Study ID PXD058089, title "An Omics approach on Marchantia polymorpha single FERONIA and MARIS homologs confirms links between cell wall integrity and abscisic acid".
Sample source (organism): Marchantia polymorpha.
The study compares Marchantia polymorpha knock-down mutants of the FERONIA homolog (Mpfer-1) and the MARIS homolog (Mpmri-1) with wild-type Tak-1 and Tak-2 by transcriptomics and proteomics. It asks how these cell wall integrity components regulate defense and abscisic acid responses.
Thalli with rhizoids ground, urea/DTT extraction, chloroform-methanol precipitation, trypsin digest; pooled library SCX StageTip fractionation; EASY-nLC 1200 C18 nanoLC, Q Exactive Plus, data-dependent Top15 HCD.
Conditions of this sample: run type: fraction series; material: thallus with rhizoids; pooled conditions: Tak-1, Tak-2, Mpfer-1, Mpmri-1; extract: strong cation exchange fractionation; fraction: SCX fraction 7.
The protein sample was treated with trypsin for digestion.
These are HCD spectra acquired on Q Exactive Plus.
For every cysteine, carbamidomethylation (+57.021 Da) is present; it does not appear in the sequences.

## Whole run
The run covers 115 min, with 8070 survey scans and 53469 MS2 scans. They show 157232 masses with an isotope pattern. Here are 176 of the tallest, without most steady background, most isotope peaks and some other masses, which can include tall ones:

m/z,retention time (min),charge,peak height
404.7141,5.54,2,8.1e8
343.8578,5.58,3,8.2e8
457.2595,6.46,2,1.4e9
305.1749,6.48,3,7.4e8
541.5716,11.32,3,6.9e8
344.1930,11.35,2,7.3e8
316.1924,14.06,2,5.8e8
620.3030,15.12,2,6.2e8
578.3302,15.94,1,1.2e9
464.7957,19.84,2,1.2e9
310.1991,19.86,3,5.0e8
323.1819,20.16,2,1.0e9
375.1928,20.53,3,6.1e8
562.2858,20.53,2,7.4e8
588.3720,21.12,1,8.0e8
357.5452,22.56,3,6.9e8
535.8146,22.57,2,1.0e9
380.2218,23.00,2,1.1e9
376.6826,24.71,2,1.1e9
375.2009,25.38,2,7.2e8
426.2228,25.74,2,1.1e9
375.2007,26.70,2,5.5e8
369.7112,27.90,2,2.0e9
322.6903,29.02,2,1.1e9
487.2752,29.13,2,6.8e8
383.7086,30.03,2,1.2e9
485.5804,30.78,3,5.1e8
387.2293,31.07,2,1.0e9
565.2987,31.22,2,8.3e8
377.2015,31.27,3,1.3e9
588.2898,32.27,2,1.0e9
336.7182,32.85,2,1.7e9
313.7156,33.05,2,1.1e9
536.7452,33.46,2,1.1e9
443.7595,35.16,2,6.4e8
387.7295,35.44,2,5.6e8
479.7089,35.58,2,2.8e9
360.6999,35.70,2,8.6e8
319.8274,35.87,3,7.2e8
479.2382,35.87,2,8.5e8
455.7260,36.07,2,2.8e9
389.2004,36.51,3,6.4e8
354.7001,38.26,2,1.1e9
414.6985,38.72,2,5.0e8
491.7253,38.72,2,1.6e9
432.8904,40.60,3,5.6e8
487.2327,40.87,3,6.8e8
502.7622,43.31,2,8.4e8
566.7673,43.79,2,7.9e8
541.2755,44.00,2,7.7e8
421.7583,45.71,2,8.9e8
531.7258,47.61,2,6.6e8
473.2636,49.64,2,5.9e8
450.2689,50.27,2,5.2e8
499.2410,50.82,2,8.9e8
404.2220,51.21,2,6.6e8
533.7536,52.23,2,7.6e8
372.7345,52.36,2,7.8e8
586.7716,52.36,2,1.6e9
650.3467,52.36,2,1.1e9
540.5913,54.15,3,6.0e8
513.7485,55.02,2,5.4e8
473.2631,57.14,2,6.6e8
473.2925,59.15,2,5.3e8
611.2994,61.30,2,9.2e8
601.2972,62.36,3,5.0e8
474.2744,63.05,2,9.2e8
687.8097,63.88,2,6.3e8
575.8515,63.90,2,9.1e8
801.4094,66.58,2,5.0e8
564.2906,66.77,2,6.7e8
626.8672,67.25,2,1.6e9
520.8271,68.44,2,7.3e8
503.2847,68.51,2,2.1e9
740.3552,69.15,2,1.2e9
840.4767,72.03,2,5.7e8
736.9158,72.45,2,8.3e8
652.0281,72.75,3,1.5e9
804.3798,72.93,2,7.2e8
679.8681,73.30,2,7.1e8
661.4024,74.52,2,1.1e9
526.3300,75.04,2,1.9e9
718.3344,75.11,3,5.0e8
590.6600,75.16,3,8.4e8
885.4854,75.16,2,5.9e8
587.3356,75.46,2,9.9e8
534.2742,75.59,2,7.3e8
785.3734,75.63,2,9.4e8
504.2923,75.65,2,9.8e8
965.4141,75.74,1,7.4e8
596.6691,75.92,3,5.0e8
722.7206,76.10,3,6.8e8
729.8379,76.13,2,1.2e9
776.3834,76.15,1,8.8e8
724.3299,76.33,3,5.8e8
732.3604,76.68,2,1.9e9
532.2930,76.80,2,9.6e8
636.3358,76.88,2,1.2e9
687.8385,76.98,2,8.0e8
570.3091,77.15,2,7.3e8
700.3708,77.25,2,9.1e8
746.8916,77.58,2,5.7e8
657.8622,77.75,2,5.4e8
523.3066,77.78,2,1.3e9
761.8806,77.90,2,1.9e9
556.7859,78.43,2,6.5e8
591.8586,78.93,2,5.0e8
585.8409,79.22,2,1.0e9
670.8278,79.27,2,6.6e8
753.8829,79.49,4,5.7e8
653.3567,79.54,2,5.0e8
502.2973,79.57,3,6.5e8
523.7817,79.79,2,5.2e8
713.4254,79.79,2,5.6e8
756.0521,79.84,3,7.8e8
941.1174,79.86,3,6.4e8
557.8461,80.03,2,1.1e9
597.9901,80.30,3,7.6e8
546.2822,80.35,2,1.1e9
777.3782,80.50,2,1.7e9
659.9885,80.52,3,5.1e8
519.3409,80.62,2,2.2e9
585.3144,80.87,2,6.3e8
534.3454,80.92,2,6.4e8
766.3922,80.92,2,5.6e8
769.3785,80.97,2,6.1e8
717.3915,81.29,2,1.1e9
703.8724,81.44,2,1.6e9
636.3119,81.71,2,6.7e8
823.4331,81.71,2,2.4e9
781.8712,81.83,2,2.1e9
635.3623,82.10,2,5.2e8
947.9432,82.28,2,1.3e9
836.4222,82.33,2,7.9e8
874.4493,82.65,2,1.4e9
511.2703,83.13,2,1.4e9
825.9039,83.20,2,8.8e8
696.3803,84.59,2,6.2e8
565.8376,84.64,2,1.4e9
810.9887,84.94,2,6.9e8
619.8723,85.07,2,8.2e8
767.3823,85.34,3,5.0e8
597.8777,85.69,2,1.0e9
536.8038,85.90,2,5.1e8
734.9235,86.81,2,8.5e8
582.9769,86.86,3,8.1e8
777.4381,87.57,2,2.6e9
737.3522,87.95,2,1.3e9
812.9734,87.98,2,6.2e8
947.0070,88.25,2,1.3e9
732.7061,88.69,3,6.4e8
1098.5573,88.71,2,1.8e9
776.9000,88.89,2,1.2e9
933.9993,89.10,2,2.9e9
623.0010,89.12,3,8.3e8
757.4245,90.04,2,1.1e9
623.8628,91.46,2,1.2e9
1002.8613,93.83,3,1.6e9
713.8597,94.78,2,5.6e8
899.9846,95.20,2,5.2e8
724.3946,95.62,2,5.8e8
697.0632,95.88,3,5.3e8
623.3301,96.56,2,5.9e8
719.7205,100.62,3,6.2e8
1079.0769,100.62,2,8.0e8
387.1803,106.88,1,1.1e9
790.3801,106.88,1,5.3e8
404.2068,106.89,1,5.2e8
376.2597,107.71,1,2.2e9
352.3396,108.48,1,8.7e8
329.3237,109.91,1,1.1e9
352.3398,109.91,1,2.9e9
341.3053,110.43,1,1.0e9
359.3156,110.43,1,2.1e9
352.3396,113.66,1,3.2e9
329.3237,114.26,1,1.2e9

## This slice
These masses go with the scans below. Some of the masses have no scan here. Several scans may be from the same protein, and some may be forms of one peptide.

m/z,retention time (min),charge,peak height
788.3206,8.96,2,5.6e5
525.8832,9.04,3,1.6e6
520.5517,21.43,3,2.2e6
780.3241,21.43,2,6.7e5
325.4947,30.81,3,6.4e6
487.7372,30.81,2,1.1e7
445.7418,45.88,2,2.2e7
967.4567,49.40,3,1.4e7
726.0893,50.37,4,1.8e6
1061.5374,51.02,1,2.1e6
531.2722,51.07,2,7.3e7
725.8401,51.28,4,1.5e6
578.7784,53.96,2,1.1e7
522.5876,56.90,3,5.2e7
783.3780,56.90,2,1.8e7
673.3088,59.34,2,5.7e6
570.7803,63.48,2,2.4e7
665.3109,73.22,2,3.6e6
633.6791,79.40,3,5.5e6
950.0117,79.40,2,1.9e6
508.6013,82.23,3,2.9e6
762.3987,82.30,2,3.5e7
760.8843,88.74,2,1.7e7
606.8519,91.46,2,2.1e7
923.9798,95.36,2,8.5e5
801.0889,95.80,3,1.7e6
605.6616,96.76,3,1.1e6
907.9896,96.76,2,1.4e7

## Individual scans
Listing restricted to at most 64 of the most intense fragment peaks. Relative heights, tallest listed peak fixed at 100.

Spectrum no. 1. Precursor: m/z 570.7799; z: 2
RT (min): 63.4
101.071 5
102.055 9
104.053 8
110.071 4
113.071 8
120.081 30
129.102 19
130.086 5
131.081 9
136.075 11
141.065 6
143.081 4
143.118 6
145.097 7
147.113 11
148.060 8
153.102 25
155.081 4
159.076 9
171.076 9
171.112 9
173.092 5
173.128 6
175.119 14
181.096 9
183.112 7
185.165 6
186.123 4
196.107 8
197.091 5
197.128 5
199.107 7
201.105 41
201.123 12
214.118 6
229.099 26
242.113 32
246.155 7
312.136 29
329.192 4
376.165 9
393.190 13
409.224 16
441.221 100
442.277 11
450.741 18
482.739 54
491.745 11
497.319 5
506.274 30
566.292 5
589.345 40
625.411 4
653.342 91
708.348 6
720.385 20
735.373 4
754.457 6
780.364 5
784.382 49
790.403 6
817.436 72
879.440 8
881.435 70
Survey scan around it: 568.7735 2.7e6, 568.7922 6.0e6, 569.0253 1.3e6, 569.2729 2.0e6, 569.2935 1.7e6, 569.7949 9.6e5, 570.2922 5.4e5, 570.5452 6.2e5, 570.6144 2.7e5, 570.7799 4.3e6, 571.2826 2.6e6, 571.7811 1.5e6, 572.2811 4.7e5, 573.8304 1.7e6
Likeliest peptide: ASTPMFLM(ox)AR (almost certain, 99%)
From: Asparagine synthetase [glutamine-hydrolyzing] (AXG93_1154s1970, A0A176WT12)
Fragment ions:
104.053 immonium M
120.081 immonium F
131.081 a2
141.065 b2-H2O
159.076 b2
171.112 int(TP-CO)
175.119 y1
181.096 int(TP-H2O)
199.107 int(TP)
201.105 int(PM-CO)
229.099 int(PM)
242.113 b3-H2O
246.155 y2
329.192 y3-CH4SO
376.165 y3-NH3
393.190 y3
409.224 y7-CH4SO 2+
441.221 y7 2+
442.277 y4-CH4SO
482.739 y8-H2O 2+
491.745 y8 2+
506.274 y4
589.345 y5-CH4SO
653.342 y5
720.385 y6-CH4SO
784.382 y6
817.436 y7-CH4SO
881.435 y7

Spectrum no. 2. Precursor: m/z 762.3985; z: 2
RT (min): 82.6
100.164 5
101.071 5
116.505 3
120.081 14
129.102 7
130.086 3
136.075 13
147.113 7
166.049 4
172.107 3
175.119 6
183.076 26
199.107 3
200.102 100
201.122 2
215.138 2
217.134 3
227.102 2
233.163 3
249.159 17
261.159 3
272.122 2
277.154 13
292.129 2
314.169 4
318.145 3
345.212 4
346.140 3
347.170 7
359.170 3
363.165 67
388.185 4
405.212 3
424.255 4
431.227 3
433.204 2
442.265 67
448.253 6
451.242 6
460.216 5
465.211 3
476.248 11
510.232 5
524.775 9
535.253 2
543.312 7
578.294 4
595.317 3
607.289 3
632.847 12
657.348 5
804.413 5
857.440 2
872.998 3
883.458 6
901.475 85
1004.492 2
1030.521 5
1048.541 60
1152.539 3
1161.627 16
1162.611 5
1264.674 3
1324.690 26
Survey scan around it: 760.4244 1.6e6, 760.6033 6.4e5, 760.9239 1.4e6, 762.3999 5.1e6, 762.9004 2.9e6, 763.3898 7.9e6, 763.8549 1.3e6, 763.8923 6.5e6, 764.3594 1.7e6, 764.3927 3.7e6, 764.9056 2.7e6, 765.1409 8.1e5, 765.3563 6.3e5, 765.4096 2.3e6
Likeliest peptide: AQYIFPFNTPPTK (almost certain, 99%)
From: Asparagine synthetase [glutamine-hydrolyzing] (AXG93_1154s1970, A0A176WT12)
Fragment ions:
101.071 immonium Q
120.081 immonium F
129.102 y1-H2O
130.086 y1-NH3
136.075 immonium Y
147.113 y1
172.107 a2
183.076 b2-NH3
199.107 int(TP)
200.102 b2
233.163 int(IF-CO)
249.159 int(YI-CO)
261.159 int(IF)
277.154 int(YI)
292.129 int(QY)
345.212 y3
346.140 b3-NH3
359.170 int(PFN)
363.165 b3
405.212 int(QYI)
424.255 y4-H2O
442.265 y4
448.253 a4
451.242 y8 2+
460.216 int(PFNT)
476.248 b4
524.775 y9 2+
543.312 y5
657.348 y6
883.458 y8-H2O
901.475 y8
1048.541 y9
1161.627 y10
1324.690 y11

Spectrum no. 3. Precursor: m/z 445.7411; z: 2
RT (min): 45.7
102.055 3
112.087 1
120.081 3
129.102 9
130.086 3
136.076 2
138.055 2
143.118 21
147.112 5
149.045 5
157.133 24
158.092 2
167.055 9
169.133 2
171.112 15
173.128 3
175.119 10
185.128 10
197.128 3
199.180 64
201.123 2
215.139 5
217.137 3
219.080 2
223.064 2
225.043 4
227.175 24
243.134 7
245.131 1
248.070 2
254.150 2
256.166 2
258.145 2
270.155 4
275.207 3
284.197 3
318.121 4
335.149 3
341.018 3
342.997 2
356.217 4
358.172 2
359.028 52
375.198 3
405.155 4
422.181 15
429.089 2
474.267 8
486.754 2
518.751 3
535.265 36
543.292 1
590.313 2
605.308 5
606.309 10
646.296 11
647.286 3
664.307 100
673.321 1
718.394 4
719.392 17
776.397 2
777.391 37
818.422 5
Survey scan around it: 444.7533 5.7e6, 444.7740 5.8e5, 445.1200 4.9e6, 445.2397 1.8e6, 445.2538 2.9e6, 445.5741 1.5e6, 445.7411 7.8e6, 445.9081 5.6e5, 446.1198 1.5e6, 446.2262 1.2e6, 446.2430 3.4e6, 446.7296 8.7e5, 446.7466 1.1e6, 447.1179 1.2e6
Likeliest peptide: ILELSCR (almost certain, 99%)
From: Asparagine synthetase [glutamine-hydrolyzing] (AXG93_1154s1970, A0A176WT12)
Fragment ions:
102.055 immonium E
112.087 immonium R-NH3
158.092 y1-NH3
173.128 int(LS-CO)
175.119 y1
199.180 a2
201.123 int(LS)
215.139 int(LE-CO)
227.175 b2
243.134 int(LE)
248.070 int(SC)
318.121 y2-NH3
335.149 y2
356.217 b3
405.155 y3-NH3
422.181 y3
535.265 y4
646.296 y5-H2O
647.286 y5-NH3
664.307 y5
777.391 y6

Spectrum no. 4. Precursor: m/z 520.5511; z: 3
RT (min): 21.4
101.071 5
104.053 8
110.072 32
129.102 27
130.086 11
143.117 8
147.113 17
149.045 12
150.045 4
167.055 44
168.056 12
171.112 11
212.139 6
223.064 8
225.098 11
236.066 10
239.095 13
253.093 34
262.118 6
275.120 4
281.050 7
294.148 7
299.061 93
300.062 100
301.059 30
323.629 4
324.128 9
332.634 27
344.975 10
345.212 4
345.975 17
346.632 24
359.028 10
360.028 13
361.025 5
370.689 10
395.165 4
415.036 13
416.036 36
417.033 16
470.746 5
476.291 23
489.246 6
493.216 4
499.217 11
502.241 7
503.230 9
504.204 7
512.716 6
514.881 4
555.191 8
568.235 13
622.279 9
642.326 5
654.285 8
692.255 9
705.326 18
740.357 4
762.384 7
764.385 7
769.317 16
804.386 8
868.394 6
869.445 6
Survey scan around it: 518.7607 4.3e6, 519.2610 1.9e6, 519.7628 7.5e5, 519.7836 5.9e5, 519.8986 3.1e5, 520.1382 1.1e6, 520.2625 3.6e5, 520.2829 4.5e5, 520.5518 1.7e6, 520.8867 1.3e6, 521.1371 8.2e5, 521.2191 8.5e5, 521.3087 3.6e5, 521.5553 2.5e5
Likeliest peptide: DHAACHVTDQMM(ox)K (highly likely, 85%) / DHAACHVTDQM(ox)MK (less likely, 10%)
Positional isomers that this scan does not fully resolve.
From: Asparagine synthetase [glutamine-hydrolyzing] (AXG93_1154s1970, A0A176WT12)
Fragment ions for the first candidate:
101.071 immonium Q
104.053 immonium M
110.072 immonium H
129.102 y1-H2O
130.086 y1-NH3
147.113 y1
225.098 a2
253.093 b2
294.148 y2
324.128 b3
346.632 b6 2+
395.165 b4
489.246 y4-CH4SO
499.217 parent-CH4SO 3+
503.230 y8 2+
504.204 b9 2+
514.881 parent-NH3 3+
555.191 b5
568.235 b10 2+
622.279 y11-CH4SO 2+
654.285 y11 2+
692.255 b6
705.326 y6-CH4SO
769.317 y6
868.394 y7

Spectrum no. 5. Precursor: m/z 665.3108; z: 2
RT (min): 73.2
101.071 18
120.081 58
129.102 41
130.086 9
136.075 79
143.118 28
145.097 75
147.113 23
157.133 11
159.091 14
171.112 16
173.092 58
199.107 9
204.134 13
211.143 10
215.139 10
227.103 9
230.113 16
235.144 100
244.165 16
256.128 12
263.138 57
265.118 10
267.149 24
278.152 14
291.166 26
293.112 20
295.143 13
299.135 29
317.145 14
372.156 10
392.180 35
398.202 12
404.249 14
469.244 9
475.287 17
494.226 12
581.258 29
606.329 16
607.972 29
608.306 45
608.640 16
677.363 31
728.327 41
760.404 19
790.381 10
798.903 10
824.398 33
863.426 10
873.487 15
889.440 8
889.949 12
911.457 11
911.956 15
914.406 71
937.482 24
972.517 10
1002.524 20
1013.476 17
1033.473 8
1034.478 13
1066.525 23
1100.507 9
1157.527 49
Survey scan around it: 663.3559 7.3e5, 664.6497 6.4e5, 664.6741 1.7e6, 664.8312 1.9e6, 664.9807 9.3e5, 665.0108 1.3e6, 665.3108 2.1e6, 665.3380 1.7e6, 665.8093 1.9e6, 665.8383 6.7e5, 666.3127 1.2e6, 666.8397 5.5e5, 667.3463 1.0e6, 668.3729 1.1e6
Likeliest peptide: TAGSVWFSSEMK (almost certain, 99%)
From: Asparagine synthetase [glutamine-hydrolyzing] (AXG93_1154s1970, A0A176WT12)
Fragment ions:
120.081 immonium F
129.102 y1-H2O
130.086 y1-NH3
145.097 a2
147.113 y1
159.091 immonium W
173.092 b2
230.113 b3
278.152 y2
299.135 b4-H2O
317.145 b4
398.202 b5-H2O
494.226 y4
581.258 y5
728.327 y6
914.406 y7
1013.476 y8
1100.507 y9
1157.527 y10
Probably co-isolated: VYEIM(ox)AMALSGK/2 at m/z 664.83, with y2 204.134, b2 263.138, y3 291.166, b3 392.180, y4 404.249, y5 475.287, y6 606.329, y7 677.363, y8 824.398, y9 937.482, y10 1066.525

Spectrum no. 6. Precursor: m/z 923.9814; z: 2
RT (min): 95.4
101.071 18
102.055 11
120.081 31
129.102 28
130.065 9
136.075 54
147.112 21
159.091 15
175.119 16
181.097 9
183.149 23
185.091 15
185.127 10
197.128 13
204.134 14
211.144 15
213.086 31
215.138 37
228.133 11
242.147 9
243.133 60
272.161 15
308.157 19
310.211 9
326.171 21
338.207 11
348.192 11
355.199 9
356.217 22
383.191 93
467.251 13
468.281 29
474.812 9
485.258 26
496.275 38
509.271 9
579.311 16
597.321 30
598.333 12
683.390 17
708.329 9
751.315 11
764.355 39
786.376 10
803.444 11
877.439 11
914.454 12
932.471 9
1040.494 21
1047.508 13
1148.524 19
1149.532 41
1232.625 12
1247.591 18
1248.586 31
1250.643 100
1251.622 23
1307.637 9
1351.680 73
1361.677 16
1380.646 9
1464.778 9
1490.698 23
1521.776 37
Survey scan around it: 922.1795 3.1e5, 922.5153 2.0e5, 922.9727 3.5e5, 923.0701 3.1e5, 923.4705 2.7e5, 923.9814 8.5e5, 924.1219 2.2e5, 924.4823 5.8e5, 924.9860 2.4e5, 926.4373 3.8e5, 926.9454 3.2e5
Likeliest peptide: DPIGITPLYIGW(diox)GLDGK (more likely than not, 80%)
From: Asparagine synthetase [glutamine-hydrolyzing] (AXG93_1154s1970, A0A176WT12), if the peptide is right
Fragment ions:
129.102 y1-H2O
136.075 immonium Y
147.112 y1
159.091 immonium W
183.149 int(PI-CO)
185.091 a2
197.128 int(IT-H2O)
204.134 y2
211.144 int(PI)
213.086 b2
215.138 int(IT)
272.161 int(GIT)
308.157 b3-H2O
326.171 b3
355.199 a4
383.191 b4
468.281 a5
496.275 b5
579.311 b6-H2O
597.321 b6
764.355 y7
877.439 y8
1040.494 y9
1232.625 y11-H2O
1250.643 y11
1351.680 y12
1464.778 y13
1521.776 y14

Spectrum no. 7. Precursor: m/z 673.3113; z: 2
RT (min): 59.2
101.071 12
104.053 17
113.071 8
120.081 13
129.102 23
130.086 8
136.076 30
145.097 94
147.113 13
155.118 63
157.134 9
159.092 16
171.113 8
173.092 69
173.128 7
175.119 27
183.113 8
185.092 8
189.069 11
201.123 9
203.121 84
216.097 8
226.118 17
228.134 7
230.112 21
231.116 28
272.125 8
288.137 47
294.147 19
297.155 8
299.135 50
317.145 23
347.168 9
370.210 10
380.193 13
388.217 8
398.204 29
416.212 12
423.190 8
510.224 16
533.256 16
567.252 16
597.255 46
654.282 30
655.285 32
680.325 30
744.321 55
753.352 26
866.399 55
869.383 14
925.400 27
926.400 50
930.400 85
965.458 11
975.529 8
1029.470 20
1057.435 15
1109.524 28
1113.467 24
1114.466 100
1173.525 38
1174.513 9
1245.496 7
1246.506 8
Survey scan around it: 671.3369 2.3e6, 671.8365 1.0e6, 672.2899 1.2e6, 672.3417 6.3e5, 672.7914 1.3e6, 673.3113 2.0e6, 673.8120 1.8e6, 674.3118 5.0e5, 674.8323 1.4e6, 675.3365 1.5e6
Compared with scan 5, the neutral mass is about 16.00 Da heavier. Shared peaks include that scan's b2, b3, b4 and y1. Moved by the same mass: scan 5's y2 to 294.147, y4 to 510.224, y5 to 597.255, y6 to 744.321, y7 to 930.400.
Likeliest peptide: TAGSVWFSSEM(ox)K (almost certain, 99%)
From: Asparagine synthetase [glutamine-hydrolyzing] (AXG93_1154s1970, A0A176WT12)
Fragment ions:
104.053 immonium M
120.081 immonium F
129.102 y1-H2O
130.086 y1-NH3
145.097 a2
147.113 y1
159.092 immonium W
173.092 b2
216.097 int(AGS)
230.112 b3
294.147 y2
299.135 b4-H2O
317.145 b4
388.217 a5
398.204 b5-H2O
416.212 b5
423.190 y3
510.224 y4
533.256 y5-CH4SO
597.255 y5
680.325 y6-CH4SO
744.321 y6
866.399 y7-CH4SO
930.400 y7
1029.470 y8
1109.524 y10-CH4SO
1173.525 y10

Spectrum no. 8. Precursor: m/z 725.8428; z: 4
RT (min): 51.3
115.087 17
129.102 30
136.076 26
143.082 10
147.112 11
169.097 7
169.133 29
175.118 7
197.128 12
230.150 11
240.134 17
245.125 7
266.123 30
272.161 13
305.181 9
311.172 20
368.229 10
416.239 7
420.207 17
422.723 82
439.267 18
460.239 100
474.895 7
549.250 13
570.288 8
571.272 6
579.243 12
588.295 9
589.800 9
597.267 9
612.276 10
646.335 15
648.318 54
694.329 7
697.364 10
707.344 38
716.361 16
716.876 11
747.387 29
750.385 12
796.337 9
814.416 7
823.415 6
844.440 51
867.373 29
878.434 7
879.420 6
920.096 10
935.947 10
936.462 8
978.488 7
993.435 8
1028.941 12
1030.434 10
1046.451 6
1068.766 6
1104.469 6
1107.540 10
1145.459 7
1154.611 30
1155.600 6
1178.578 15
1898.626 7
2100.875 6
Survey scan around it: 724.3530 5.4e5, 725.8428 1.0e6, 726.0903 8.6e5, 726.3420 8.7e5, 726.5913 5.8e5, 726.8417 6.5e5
Likeliest peptide: AALGCHDAAYDENETKPAAAPVVEN(deam)GTK (almost certain, 99%)
From: Asparagine synthetase [glutamine-hydrolyzing] (AXG93_1154s1970, A0A176WT12)
Fragment ions:
115.087 a2
129.102 y1-H2O
136.076 immonium Y
143.082 b2
147.112 y1
169.097 int(PA)
169.133 int(PV-CO)
197.128 int(PV)
230.150 y2-H2O
240.134 int(PAA)
266.123 y5-H2O 2+
305.181 y3
311.172 int(PAAA)
368.229 int(KPAA)
420.207 y4
422.723 y8 2+
549.250 y5
648.318 y6
747.387 y7
796.337 b8
844.440 y8
867.373 b9
878.434 y17 2+
920.096 y26 3+
935.947 y18 2+
993.435 b19 2+
1028.941 b20 2+
1030.434 b10
1145.459 b11
1154.611 y12

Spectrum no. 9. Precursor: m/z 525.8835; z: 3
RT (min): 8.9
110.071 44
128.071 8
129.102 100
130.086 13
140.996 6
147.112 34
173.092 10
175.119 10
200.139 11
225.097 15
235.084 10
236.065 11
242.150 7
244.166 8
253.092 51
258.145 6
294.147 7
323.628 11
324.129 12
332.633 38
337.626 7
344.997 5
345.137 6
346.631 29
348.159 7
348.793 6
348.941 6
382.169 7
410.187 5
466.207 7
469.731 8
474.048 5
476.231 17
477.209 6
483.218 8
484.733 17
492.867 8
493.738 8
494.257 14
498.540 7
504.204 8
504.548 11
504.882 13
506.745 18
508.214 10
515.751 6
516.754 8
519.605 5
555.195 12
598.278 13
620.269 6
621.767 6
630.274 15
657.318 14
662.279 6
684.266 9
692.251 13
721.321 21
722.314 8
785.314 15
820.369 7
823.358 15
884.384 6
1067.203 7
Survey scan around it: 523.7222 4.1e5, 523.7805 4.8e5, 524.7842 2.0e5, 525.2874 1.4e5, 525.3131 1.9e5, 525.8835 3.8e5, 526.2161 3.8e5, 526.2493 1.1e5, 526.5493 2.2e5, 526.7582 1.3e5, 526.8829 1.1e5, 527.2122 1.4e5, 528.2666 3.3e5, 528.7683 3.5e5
Compared with scan 4, the neutral mass is about 16.00 Da heavier. Recurring here: scan 4's b2, b3, b5, b6, b6 2+, b9 2+, y1 and y2. Moved by the same mass, divided by the ion's charge: that scan's y6 to 785.314, y7 to 884.384, y11 2+ to 662.279.
Likeliest peptide: DHAACHVTDQM(ox)M(ox)K (almost certain, 99%)
From: Asparagine synthetase [glutamine-hydrolyzing] (AXG93_1154s1970, A0A176WT12)
Fragment ions:
110.071 immonium H
129.102 y1-H2O
130.086 y1-NH3
147.112 y1
225.097 a2
235.084 b2-H2O
253.092 b2
294.147 y2
324.129 b3
337.626 b6-H2O 2+
345.137 int(TDQ)
346.631 b6 2+
504.204 b9 2+
504.548 parent-CH4SO 3+
504.882 parent-CH4SO 3+ iso1
555.195 b5
620.269 y5-CH4SO
630.274 y11-CH4SO 2+
662.279 y11 2+
684.266 y5
692.251 b6
785.314 y6
884.384 y7

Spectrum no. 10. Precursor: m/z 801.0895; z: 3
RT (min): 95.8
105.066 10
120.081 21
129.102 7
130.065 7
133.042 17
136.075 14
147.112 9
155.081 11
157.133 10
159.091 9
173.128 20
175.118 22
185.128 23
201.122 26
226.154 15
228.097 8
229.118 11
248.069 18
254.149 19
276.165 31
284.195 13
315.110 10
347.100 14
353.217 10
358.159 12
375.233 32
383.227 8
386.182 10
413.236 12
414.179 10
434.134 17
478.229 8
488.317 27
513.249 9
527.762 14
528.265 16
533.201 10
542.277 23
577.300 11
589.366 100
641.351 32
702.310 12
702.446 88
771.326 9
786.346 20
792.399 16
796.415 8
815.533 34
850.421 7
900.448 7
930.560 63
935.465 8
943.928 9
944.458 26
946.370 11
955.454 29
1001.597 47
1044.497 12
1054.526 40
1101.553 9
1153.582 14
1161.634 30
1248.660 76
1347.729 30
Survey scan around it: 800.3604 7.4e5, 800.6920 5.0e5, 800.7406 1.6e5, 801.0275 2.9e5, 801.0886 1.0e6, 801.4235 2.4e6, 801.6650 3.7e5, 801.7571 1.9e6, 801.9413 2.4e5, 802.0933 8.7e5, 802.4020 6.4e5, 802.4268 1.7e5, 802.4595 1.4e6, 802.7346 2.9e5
Likeliest peptide: LAVEEVCPGVVSCADLITLVTR (almost certain, 99%)
From: Peroxidase (AXG93_1487s1270, A0A176WPM3)
Fragment ions:
133.042 immonium C(cam)
155.081 int(PG)
157.133 a2
173.128 int(VT-CO)
175.118 y1
185.128 b2
201.122 int(VT)
229.118 int(VE)
248.069 int(SC)
254.149 int(PGV)
276.165 y2
284.195 b3
315.110 int(CPG)
347.100 int(CAD)
353.217 int(PGVV)
358.159 int(VEE)
375.233 y3
413.236 b4
414.179 int(VCPG)
434.134 int(SCAD)
488.317 y4
542.277 b5
589.366 y5
641.351 b6
702.446 y6
815.533 y7
930.560 y8
955.454 b9
1001.597 y9
1054.526 b10
1153.582 b11
1161.634 y10
1248.660 y11
1347.729 y12

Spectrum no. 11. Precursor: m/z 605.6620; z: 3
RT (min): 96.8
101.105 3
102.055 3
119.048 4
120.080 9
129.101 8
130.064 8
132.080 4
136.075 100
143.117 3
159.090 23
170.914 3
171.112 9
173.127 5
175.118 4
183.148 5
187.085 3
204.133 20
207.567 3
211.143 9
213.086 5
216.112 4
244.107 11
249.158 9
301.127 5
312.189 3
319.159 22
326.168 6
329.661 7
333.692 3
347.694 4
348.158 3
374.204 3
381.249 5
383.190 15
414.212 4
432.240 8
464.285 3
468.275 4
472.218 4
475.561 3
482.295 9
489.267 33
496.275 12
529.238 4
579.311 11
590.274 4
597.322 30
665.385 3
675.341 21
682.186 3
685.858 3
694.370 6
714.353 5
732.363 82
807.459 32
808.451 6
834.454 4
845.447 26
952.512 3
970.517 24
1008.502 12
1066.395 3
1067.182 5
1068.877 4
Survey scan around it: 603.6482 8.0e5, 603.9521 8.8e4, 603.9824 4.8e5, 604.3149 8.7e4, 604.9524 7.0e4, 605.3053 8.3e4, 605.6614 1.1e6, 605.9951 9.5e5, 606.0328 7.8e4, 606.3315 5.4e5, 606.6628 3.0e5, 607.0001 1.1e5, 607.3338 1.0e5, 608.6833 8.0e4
Likeliest peptide: DPIGITPLYIGWGLDGK (almost certain, 99%)
From: Asparagine synthetase [glutamine-hydrolyzing] (AXG93_1154s1970, A0A176WT12)
Fragment ions:
101.105 immonium K
129.101 y1-H2O
136.075 immonium Y
143.117 int(IG-CO)
159.090 immonium W
171.112 int(IG)
183.148 int(PI-CO)
204.133 y2
211.143 int(PI)
213.086 b2
216.112 int(GW-CO)
244.107 int(GW)
301.127 int(GWG)
312.189 int(ITP)
319.159 y3
326.168 b3
329.661 y6-NH3 2+
374.204 int(PLY)
381.249 int(PIGI)
383.190 b4
414.212 int(IGWG)
432.240 y4
468.275 a5
472.218 int(WGLD)
482.295 int(PIGIT)
489.267 y5
496.275 b5
579.311 b6-H2O
597.322 b6
675.341 y6
694.370 b7
714.353 y7-H2O
732.363 y7
807.459 b8
845.447 y8
952.512 b9-H2O
970.517 b9
1008.502 y9

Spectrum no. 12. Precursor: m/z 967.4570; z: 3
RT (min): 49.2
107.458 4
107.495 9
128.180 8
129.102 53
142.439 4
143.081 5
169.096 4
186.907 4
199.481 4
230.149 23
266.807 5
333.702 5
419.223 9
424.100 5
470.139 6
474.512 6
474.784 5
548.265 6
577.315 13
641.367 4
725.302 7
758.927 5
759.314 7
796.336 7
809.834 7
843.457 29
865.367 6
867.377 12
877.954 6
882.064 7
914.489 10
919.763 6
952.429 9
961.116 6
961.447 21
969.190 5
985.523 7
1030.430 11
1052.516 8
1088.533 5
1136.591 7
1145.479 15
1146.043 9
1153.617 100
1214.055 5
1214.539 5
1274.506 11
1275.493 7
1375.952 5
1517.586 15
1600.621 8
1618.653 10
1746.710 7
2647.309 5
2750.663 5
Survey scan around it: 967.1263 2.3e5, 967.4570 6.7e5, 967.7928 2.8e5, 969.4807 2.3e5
Likeliest peptide: AALGCHDAAYDENETKPAAAPVVENGTK via the M+1 peak (almost certain, 99%)
From: Asparagine synthetase [glutamine-hydrolyzing] (AXG93_1154s1970, A0A176WT12)
Fragment ions:
129.102 y1-H2O
143.081 b2
169.096 int(PA)
230.149 y2-H2O
419.223 y4
548.265 y5
577.315 y12 2+
641.367 y13 2+
725.302 b7
759.314 b14 2+
796.336 b8
809.834 b15 2+
843.457 y8
865.367 b16-NH3 2+
867.377 b9
877.954 y17 2+
882.064 y25 3+
914.489 y9
919.763 y26 3+
961.116 parent-H2O 3+
961.447 parent-NH3 3+
985.523 y10
1030.430 b10
1052.516 y20 2+
1136.591 y12-NH3
1145.479 b11
1153.617 y12
1214.055 y23 2+
1274.506 b12
1517.586 b14
1600.621 b15-H2O
1618.653 b15
1746.710 b16

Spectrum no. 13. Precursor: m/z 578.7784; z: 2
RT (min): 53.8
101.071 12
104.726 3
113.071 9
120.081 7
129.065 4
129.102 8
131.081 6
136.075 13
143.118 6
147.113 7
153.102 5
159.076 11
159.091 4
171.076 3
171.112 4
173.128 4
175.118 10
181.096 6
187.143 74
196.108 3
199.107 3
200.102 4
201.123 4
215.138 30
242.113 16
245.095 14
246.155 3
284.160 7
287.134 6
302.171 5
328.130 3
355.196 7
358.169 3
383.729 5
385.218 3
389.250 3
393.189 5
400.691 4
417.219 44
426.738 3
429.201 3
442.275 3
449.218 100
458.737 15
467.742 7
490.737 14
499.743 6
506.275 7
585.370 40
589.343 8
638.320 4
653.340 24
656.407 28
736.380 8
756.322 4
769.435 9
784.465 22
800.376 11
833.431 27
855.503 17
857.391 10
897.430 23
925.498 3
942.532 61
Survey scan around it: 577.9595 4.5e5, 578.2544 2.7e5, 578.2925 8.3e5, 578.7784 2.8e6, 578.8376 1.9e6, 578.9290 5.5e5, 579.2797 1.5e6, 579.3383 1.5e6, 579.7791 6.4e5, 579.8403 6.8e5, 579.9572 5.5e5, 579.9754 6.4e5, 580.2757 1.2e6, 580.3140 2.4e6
Compared with scan 1, this peptide measures about 16.00 Da heavier. Shared peaks include that scan's b2, y1, y2, y3, y4 and y5. Moved by the same mass, divided by the ion's charge: scan 1's y6 to 800.376, y7 to 897.430, y7 2+ to 449.218, y8 2+ to 499.743.
Likeliest peptide: ASTPM(ox)FLM(ox)AR (almost certain, 99%)
From: Asparagine synthetase [glutamine-hydrolyzing] (AXG93_1154s1970, A0A176WT12)
Fragment ions:
120.081 immonium F
131.081 a2
159.076 b2
175.118 y1
242.113 b3-H2O
246.155 y2
393.189 y3
400.691 y6 2+
417.219 y7-CH4SO 2+
442.275 y4-CH4SO
449.218 y7 2+
467.742 y8-CH4SO 2+
490.737 y8-H2O 2+
499.743 y8 2+
506.275 y4
589.343 y5-CH4SO
653.340 y5
736.380 y6-CH4SO
800.376 y6
833.431 y7-CH4SO
897.430 y7
Probably co-isolated: TLSAQAPVLTR/2 at m/z 578.84, with b2 215.138, b3 302.171, y3 389.250, y5 585.370, y6 656.407, y7 784.465, y8 855.503, y9 942.532

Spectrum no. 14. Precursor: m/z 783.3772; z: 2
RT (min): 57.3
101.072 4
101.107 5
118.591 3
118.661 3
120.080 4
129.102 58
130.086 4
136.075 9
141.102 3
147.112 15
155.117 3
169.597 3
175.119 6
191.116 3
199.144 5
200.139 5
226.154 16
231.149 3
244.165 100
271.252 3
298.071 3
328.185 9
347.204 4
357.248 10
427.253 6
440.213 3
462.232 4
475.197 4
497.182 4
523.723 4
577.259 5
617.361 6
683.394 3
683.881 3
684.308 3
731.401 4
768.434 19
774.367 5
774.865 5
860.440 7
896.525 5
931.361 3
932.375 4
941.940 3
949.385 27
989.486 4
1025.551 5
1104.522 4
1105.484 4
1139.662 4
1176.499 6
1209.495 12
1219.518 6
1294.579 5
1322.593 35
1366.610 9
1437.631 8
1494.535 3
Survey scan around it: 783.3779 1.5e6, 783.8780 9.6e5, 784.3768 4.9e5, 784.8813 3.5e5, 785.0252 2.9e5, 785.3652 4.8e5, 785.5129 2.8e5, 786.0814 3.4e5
Likeliest peptide: KAFDDEENPYLPK (almost certain, 99%)
From: Asparagine synthetase [glutamine-hydrolyzing] (AXG93_1154s1970, A0A176WT12)
Fragment ions:
101.107 a1
120.080 immonium F
129.102 y1-H2O
130.086 y1-NH3
136.075 immonium Y
147.112 y1
200.139 b2
226.154 y2-H2O
244.165 y2
347.204 b3
357.248 y3
462.232 b4
475.197 b8 2+
523.723 b9 2+
577.259 b5
617.361 y5
731.401 y6
774.367 parent-H2O 2+
774.865 parent-NH3 2+
860.440 y7
931.361 b8-H2O
932.375 b8-NH3
949.385 b8
989.486 y8
1104.522 y9
1209.495 b10
1322.593 b11
1366.610 y11
1437.631 y12

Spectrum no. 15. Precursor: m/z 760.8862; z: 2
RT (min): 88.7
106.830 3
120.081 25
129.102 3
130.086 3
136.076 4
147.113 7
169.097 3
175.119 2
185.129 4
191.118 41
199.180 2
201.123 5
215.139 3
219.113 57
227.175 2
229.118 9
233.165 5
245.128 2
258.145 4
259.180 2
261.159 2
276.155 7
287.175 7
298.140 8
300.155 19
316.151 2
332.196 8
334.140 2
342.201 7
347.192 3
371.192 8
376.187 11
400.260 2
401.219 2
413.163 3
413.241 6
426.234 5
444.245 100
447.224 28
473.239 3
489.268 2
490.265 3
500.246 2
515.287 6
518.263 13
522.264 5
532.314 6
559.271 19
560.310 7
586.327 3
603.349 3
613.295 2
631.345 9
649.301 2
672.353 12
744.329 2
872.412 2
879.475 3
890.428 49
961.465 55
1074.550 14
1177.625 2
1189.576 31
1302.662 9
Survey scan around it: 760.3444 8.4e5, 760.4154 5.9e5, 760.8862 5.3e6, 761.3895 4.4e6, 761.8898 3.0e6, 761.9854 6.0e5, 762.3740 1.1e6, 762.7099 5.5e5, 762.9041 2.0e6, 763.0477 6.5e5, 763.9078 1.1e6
Likeliest peptide: AFIDLAMSIDPAEK (almost certain, 99%)
From: Asparagine synthetase [glutamine-hydrolyzing] (AXG93_1154s1970, A0A176WT12)
Fragment ions:
120.081 immonium F
129.102 y1-H2O
130.086 y1-NH3
147.113 y1
169.097 int(PA)
185.129 int(LA)
191.118 a2
201.123 int(SI)
219.113 b2
229.118 int(ID)
233.165 int(FI-CO)
258.145 y2-H2O
261.159 int(FI)
276.155 y2
298.140 int(PAE)
300.155 int(DLA)
316.151 int(SID)
332.196 b3
342.201 int(IDL)
347.192 y3
371.192 y7-H2O 2+
376.187 int(FID)
413.241 int(IDLA)
426.234 y4-H2O
444.245 y4
447.224 b4
489.268 int(FIDL)
532.314 a5
559.271 y5
560.310 b5
603.349 a6
631.345 b6
672.353 y6
872.412 y8-H2O
890.428 y8
961.465 y9
1074.550 y10
1189.576 y11
1302.662 y12

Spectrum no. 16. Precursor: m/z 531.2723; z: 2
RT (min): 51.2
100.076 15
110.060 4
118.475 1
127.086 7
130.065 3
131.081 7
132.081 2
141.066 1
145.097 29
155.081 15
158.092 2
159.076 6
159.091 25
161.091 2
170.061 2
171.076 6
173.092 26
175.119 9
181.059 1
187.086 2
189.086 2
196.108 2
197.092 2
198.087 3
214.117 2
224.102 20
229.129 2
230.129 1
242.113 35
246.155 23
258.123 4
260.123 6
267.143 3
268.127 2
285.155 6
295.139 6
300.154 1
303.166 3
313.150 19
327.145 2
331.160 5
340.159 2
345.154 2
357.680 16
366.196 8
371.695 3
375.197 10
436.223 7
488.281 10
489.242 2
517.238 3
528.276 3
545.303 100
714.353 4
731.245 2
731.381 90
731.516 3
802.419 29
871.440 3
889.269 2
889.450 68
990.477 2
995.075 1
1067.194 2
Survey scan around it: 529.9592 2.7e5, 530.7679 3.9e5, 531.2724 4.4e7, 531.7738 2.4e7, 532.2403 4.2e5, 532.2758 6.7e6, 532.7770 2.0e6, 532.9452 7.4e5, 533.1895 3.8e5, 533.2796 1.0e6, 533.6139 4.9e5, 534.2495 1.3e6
Likeliest peptide: ATSAWGLEAR (almost certain, 99%)
From: Asparagine synthetase [glutamine-hydrolyzing] (AXG93_1154s1970, A0A176WT12)
Fragment ions:
131.081 int(SA-CO)
141.066 int(SA-H2O)
145.097 a2
155.081 b2-H2O
158.092 y1-NH3
159.076 int(SA)
159.091 immonium W
161.091 int(TS-CO)
171.076 int(TS-H2O)
173.092 b2
175.119 y1
189.086 int(TS)
229.129 y2-NH3
230.129 int(AW-CO)
242.113 b3-H2O
246.155 y2
258.123 int(AW)
260.123 b3
300.154 int(GLE)
303.166 a4
313.150 b4-H2O
327.145 int(SAW-H2O)
331.160 b4
345.154 int(SAW)
357.680 y6-NH3 2+
366.196 y6 2+
375.197 y3
436.223 y8-H2O 2+
488.281 y4
489.242 a5
517.238 b5
528.276 y5-NH3
545.303 y5
714.353 y6-NH3
731.381 y6
802.419 y7
871.440 y8-H2O
889.450 y8

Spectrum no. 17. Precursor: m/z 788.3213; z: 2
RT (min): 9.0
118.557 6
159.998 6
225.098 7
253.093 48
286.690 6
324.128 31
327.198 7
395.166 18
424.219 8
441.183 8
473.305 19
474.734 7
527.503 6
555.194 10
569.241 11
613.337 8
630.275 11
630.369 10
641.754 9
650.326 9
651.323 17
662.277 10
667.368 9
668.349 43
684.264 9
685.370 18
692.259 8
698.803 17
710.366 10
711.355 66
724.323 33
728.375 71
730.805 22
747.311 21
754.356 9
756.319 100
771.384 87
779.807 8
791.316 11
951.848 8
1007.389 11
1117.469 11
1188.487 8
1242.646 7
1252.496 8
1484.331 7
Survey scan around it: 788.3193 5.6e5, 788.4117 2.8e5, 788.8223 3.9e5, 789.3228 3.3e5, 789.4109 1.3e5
The same neutral mass as scan 9, in a different charge state and at about the same time. The peaks in common include scan 9's b2, b3, b5, b6, y5 and y11 2+.
Likeliest peptide: DHAACHVTDQM(ox)M(ox)K (almost certain, 99%)
From: Asparagine synthetase [glutamine-hydrolyzing] (AXG93_1154s1970, A0A176WT12)
Fragment ions:
225.098 a2
253.093 b2
324.128 b3
395.166 b4
441.183 y3
555.194 b5
569.241 y4
630.275 y11-CH4SO 2+
641.754 b11 2+
662.277 y11 2+
684.264 y5
692.259 b6
698.803 y12-CH4SO 2+
730.805 y12 2+
756.319 parent-CH4SO 2+
779.807 parent-NH3 2+
791.316 b7
1007.389 b9
1117.469 b10-H2O
1252.496 y10

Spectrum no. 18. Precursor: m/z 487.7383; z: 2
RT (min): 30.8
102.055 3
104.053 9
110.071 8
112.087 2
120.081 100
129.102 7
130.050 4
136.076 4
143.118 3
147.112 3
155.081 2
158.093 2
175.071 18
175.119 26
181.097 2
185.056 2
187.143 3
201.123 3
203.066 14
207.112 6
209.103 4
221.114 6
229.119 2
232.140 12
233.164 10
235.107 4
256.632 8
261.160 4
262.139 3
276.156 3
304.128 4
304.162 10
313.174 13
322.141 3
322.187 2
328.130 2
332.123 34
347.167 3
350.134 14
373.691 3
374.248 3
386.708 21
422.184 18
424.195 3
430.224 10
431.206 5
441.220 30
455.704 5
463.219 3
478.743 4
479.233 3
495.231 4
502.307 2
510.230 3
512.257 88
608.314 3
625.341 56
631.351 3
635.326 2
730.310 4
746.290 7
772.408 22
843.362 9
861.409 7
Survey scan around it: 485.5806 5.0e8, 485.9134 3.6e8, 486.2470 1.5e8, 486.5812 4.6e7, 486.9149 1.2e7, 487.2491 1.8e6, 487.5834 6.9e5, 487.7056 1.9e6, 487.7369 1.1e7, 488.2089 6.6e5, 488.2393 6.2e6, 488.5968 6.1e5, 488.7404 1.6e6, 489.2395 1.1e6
Likeliest peptide: DSFLAHER (almost certain, 99%)
From: Asparagine synthetase [glutamine-hydrolyzing] (AXG93_1154s1970, A0A176WT12)
Fragment ions:
102.055 immonium E
110.071 immonium H
112.087 immonium R-NH3
120.081 immonium F
158.093 y1-NH3
175.071 a2
175.119 y1
185.056 b2-H2O
203.066 b2
207.112 int(SF-CO)
209.103 int(AH)
233.164 int(FL-CO)
235.107 int(SF)
256.632 y4 2+
261.160 int(FL)
304.162 y2
313.174 y5 2+
322.141 a3
322.187 int(LAH)
332.123 b3-H2O
350.134 b3
386.708 y6 2+
424.195 y3-NH3
430.224 y7 2+
441.220 y3
463.219 b4
495.231 y4-NH3
512.257 y4
608.314 y5-NH3
625.341 y5
772.408 y6

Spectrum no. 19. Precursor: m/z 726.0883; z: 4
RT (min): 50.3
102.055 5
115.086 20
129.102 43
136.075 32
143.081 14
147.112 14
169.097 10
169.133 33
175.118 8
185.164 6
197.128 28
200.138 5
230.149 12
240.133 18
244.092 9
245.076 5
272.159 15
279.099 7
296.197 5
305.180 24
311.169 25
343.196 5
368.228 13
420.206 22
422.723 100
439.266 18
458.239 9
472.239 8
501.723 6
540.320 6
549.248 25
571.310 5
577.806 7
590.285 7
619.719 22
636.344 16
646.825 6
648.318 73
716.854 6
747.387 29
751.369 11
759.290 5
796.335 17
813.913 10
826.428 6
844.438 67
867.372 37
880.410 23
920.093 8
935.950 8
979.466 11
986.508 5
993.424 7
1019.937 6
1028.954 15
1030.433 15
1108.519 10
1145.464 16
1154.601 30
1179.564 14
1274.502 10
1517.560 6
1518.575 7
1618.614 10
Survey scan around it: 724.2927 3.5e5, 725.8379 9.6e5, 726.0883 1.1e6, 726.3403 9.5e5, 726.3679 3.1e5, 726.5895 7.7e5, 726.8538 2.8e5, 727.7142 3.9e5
Likeliest peptide: AALGCHDAAYDENETKPAAAPVVEN(deam)GTK via the M+1 peak (highly likely, 90%)
From: Asparagine synthetase [glutamine-hydrolyzing] (AXG93_1154s1970, A0A176WT12)
Fragment ions:
102.055 immonium E
115.086 a2
129.102 y1-H2O
136.075 immonium Y
143.081 b2
147.112 y1
169.097 int(PA)
169.133 int(PV-CO)
197.128 int(PV)
230.149 y2-H2O
240.133 int(PAA)
244.092 int(EN)
245.076 int(DE)
296.197 int(PVV)
305.180 y3
311.169 int(PAAA)
368.228 int(KPAA)
420.206 y4
422.723 y8 2+
458.239 y9 2+
549.248 y5
577.806 y12 2+
648.318 y6
747.387 y7
759.290 b14 2+
796.335 b8
813.913 y16 2+
826.428 y8-H2O
844.438 y8
867.372 b9
920.093 y26 3+
935.950 y18 2+
986.508 y10
993.424 b19 2+
1019.937 b20-H2O 2+
1028.954 b20 2+
1030.433 b10
1145.464 b11
1154.601 y12
1274.502 b12
1618.614 b15

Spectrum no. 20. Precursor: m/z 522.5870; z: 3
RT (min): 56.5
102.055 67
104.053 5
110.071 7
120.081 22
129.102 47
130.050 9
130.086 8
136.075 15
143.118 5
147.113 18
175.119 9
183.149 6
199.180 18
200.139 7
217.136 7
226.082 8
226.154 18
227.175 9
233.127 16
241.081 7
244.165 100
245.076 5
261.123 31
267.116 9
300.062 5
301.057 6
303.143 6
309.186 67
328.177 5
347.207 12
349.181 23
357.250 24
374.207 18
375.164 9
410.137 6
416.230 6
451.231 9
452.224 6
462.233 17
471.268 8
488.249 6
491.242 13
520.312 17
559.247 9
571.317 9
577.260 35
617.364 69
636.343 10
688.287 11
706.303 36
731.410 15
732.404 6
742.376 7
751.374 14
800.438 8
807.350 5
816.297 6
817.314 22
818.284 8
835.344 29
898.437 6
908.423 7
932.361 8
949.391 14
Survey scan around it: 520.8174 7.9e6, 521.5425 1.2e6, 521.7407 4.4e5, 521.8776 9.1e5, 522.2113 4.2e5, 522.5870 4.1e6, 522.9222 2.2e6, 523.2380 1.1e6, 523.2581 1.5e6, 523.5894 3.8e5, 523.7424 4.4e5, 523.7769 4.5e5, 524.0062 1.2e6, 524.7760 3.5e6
The same neutral mass as scan 14, at another charge. Shared peaks include that scan's b4, b5, b8, y1, y2, y3, y5 and y6.
Likeliest peptide: KAFDDEENPYLPK (almost certain, 99%)
From: Asparagine synthetase [glutamine-hydrolyzing] (AXG93_1154s1970, A0A176WT12)
Fragment ions:
102.055 immonium E
120.081 immonium F
129.102 y1-H2O
130.086 y1-NH3
136.075 immonium Y
147.113 y1
200.139 b2
226.154 y2-H2O
233.127 int(PY-CO)
244.165 y2
245.076 int(DE)
261.123 int(PY)
309.186 y5 2+
347.207 b3
357.250 y3
374.207 int(PYL)
375.164 int(NPY)
462.233 b4
488.249 int(NPYL)
520.312 y4
559.247 b5-H2O
577.260 b5
617.364 y5
688.287 b6-H2O
706.303 b6
731.410 y6
807.350 a7
835.344 b7
932.361 b8-NH3
949.391 b8

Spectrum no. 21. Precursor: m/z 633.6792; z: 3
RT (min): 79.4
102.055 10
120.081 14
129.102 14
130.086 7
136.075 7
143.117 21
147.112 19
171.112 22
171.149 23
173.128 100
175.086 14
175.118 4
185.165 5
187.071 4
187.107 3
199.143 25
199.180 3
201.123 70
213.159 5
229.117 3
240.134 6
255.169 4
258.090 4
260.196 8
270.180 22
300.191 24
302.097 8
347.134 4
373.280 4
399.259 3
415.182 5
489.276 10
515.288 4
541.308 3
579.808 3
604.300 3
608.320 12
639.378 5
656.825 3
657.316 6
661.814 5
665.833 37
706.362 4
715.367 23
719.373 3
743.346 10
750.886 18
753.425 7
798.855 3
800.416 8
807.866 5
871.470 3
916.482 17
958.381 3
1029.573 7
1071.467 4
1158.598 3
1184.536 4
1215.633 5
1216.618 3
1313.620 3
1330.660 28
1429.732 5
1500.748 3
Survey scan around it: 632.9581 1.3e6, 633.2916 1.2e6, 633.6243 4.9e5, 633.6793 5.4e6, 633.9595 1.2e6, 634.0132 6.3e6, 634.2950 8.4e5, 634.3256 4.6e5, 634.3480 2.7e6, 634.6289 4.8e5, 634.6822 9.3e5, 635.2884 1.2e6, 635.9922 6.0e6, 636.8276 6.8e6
Likeliest peptide: SIVVAVN(deam)GEIYNHEILK (almost certain, 99%)
From: Asparagine synthetase [glutamine-hydrolyzing] (AXG93_1154s1970, A0A176WT12)
Fragment ions:
102.055 immonium E
129.102 y1-H2O
130.086 y1-NH3
136.075 immonium Y
143.117 int(VA-CO)
147.112 y1
171.112 int(VA)
171.149 int(VV-CO)
173.128 a2
185.165 int(IV-CO)
187.071 int(GE)
199.143 int(VV)
201.123 b2
213.159 int(IV)
260.196 y2
270.180 int(VVA)
300.191 b3
302.097 int(N(deam)GE)
373.280 y3
399.259 b4
415.182 int(N(deam)GEI)
515.288 y8 2+
579.808 y9 2+
608.320 y10 2+
639.378 y5
656.825 y11-H2O 2+
657.316 y11-NH3 2+
665.833 y11 2+
706.362 y12-H2O 2+
715.367 y12 2+
750.886 y13 2+
753.425 y6
800.416 y14 2+
916.482 y7
1029.573 y8
1215.633 y10
1330.660 y11
1429.732 y12

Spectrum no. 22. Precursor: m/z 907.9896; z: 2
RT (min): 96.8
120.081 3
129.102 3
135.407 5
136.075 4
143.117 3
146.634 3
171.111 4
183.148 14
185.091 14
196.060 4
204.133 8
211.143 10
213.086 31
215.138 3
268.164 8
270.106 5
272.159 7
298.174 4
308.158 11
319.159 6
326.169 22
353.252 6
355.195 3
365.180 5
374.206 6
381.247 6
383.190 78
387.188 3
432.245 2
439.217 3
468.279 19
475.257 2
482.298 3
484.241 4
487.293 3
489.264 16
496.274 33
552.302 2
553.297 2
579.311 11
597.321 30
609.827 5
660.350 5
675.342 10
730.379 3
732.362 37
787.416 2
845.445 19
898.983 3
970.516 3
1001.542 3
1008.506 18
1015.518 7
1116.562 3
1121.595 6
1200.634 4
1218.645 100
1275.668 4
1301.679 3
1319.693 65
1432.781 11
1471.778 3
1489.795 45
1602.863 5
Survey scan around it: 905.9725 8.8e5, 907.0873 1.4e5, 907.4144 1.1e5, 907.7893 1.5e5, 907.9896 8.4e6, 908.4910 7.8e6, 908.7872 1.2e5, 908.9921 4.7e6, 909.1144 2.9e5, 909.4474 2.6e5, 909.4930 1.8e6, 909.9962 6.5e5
The same neutral mass as scan 11, in a different charge state and at about the same time. Shared peaks include that scan's y2, y3, y4, y5, y6, y7, y8 and y9.
Likeliest peptide: DPIGITPLYIGWGLDGK (almost certain, 99%)
From: Asparagine synthetase [glutamine-hydrolyzing] (AXG93_1154s1970, A0A176WT12)
Fragment ions:
129.102 y1-H2O
136.075 immonium Y
143.117 int(IG-CO)
171.111 int(IG)
183.148 int(PI-CO)
185.091 a2
204.133 y2
211.143 int(PI)
213.086 b2
215.138 int(IT)
268.164 int(PIG)
272.159 int(GIT)
298.174 a3
308.158 b3-H2O
319.159 y3
326.169 b3
355.195 a4
365.180 b4-H2O
374.206 int(PLY)
381.247 int(PIGI)
383.190 b4
432.245 y4
468.279 a5
482.298 int(PIGIT)
489.264 y5
496.274 b5
579.311 b6-H2O
597.321 b6
609.827 y11 2+
660.350 y12 2+
675.342 y6
732.362 y7
845.445 y8
898.983 parent-H2O 2+
970.516 b9
1008.506 y9
1121.595 y10
1200.634 y11-H2O
1218.645 y11
1301.679 y12-H2O
1319.693 y12
1432.781 y13
1471.778 y14-H2O
1489.795 y14

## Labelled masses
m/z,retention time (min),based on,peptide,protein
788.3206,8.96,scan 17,DHAACHVTDQM(ox)M(ox)K,Asparagine synthetase [glutamine-hydrolyzing] (A0A176WT12)
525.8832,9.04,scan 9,DHAACHVTDQM(ox)M(ox)K,Asparagine synthetase [glutamine-hydrolyzing] (A0A176WT12)
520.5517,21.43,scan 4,DHAACHVTDQMM(ox)K (site uncertain),Asparagine synthetase [glutamine-hydrolyzing] (A0A176WT12)
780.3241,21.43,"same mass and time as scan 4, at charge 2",DHAACHVTDQMM(ox)K (site uncertain),Asparagine synthetase [glutamine-hydrolyzing] (A0A176WT12)
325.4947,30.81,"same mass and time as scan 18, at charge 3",DSFLAHER,Asparagine synthetase [glutamine-hydrolyzing] (A0A176WT12)
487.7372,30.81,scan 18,DSFLAHER,Asparagine synthetase [glutamine-hydrolyzing] (A0A176WT12)
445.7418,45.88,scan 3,ILELSCR,Asparagine synthetase [glutamine-hydrolyzing] (A0A176WT12)
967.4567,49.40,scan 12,AALGCHDAAYDENETKPAAAPVVENGTK via the M+1 peak,Asparagine synthetase [glutamine-hydrolyzing] (A0A176WT12)
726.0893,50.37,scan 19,AALGCHDAAYDENETKPAAAPVVEN(deam)GTK via the M+1 peak,Asparagine synthetase [glutamine-hydrolyzing] (A0A176WT12)
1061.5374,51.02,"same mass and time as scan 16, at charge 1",ATSAWGLEAR,Asparagine synthetase [glutamine-hydrolyzing] (A0A176WT12)
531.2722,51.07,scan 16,ATSAWGLEAR,Asparagine synthetase [glutamine-hydrolyzing] (A0A176WT12)
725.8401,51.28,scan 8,AALGCHDAAYDENETKPAAAPVVEN(deam)GTK,Asparagine synthetase [glutamine-hydrolyzing] (A0A176WT12)
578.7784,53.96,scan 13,ASTPM(ox)FLM(ox)AR,Asparagine synthetase [glutamine-hydrolyzing] (A0A176WT12)
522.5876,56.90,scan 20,KAFDDEENPYLPK,Asparagine synthetase [glutamine-hydrolyzing] (A0A176WT12)
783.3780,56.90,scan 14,KAFDDEENPYLPK,Asparagine synthetase [glutamine-hydrolyzing] (A0A176WT12)
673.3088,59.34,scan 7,TAGSVWFSSEM(ox)K,Asparagine synthetase [glutamine-hydrolyzing] (A0A176WT12)
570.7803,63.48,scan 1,ASTPMFLM(ox)AR,Asparagine synthetase [glutamine-hydrolyzing] (A0A176WT12)
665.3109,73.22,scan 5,TAGSVWFSSEMK,Asparagine synthetase [glutamine-hydrolyzing] (A0A176WT12)
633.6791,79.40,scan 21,SIVVAVN(deam)GEIYNHEILK,Asparagine synthetase [glutamine-hydrolyzing] (A0A176WT12)
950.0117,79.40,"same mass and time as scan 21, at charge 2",SIVVAVN(deam)GEIYNHEILK,Asparagine synthetase [glutamine-hydrolyzing] (A0A176WT12)
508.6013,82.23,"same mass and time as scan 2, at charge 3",AQYIFPFNTPPTK,Asparagine synthetase [glutamine-hydrolyzing] (A0A176WT12)
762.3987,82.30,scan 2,AQYIFPFNTPPTK,Asparagine synthetase [glutamine-hydrolyzing] (A0A176WT12)
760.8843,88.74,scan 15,AFIDLAMSIDPAEK,Asparagine synthetase [glutamine-hydrolyzing] (A0A176WT12)
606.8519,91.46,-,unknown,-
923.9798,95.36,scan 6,DPIGITPLYIGW(diox)GLDGK (uncertain),"Asparagine synthetase [glutamine-hydrolyzing] (A0A176WT12), if the peptide is right"
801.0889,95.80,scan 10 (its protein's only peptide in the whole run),LAVEEVCPGVVSCADLITLVTR,Peroxidase (A0A176WPM3) (rests on one peptide)
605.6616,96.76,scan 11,DPIGITPLYIGWGLDGK,Asparagine synthetase [glutamine-hydrolyzing] (A0A176WT12)
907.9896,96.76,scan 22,DPIGITPLYIGWGLDGK,Asparagine synthetase [glutamine-hydrolyzing] (A0A176WT12)

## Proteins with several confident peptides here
- Scans 1, 2, 3, 4, 5, 7, 8, 9, 11, 12, 13, 14, 15, 16, 17, 18, 19, 20, 21 and 22: 12 peptides of Asparagine synthetase [glutamine-hydrolyzing] (AXG93_1154s1970, A0A176WT12). These scans cover residues 21-27, 43-50, 69-85, 153-169, 208-219, 377-386, 443-452, 459-472, 488-500, 524-536, 538-550 and 602-629 of its 644 residues. Scan 6 may belong here too.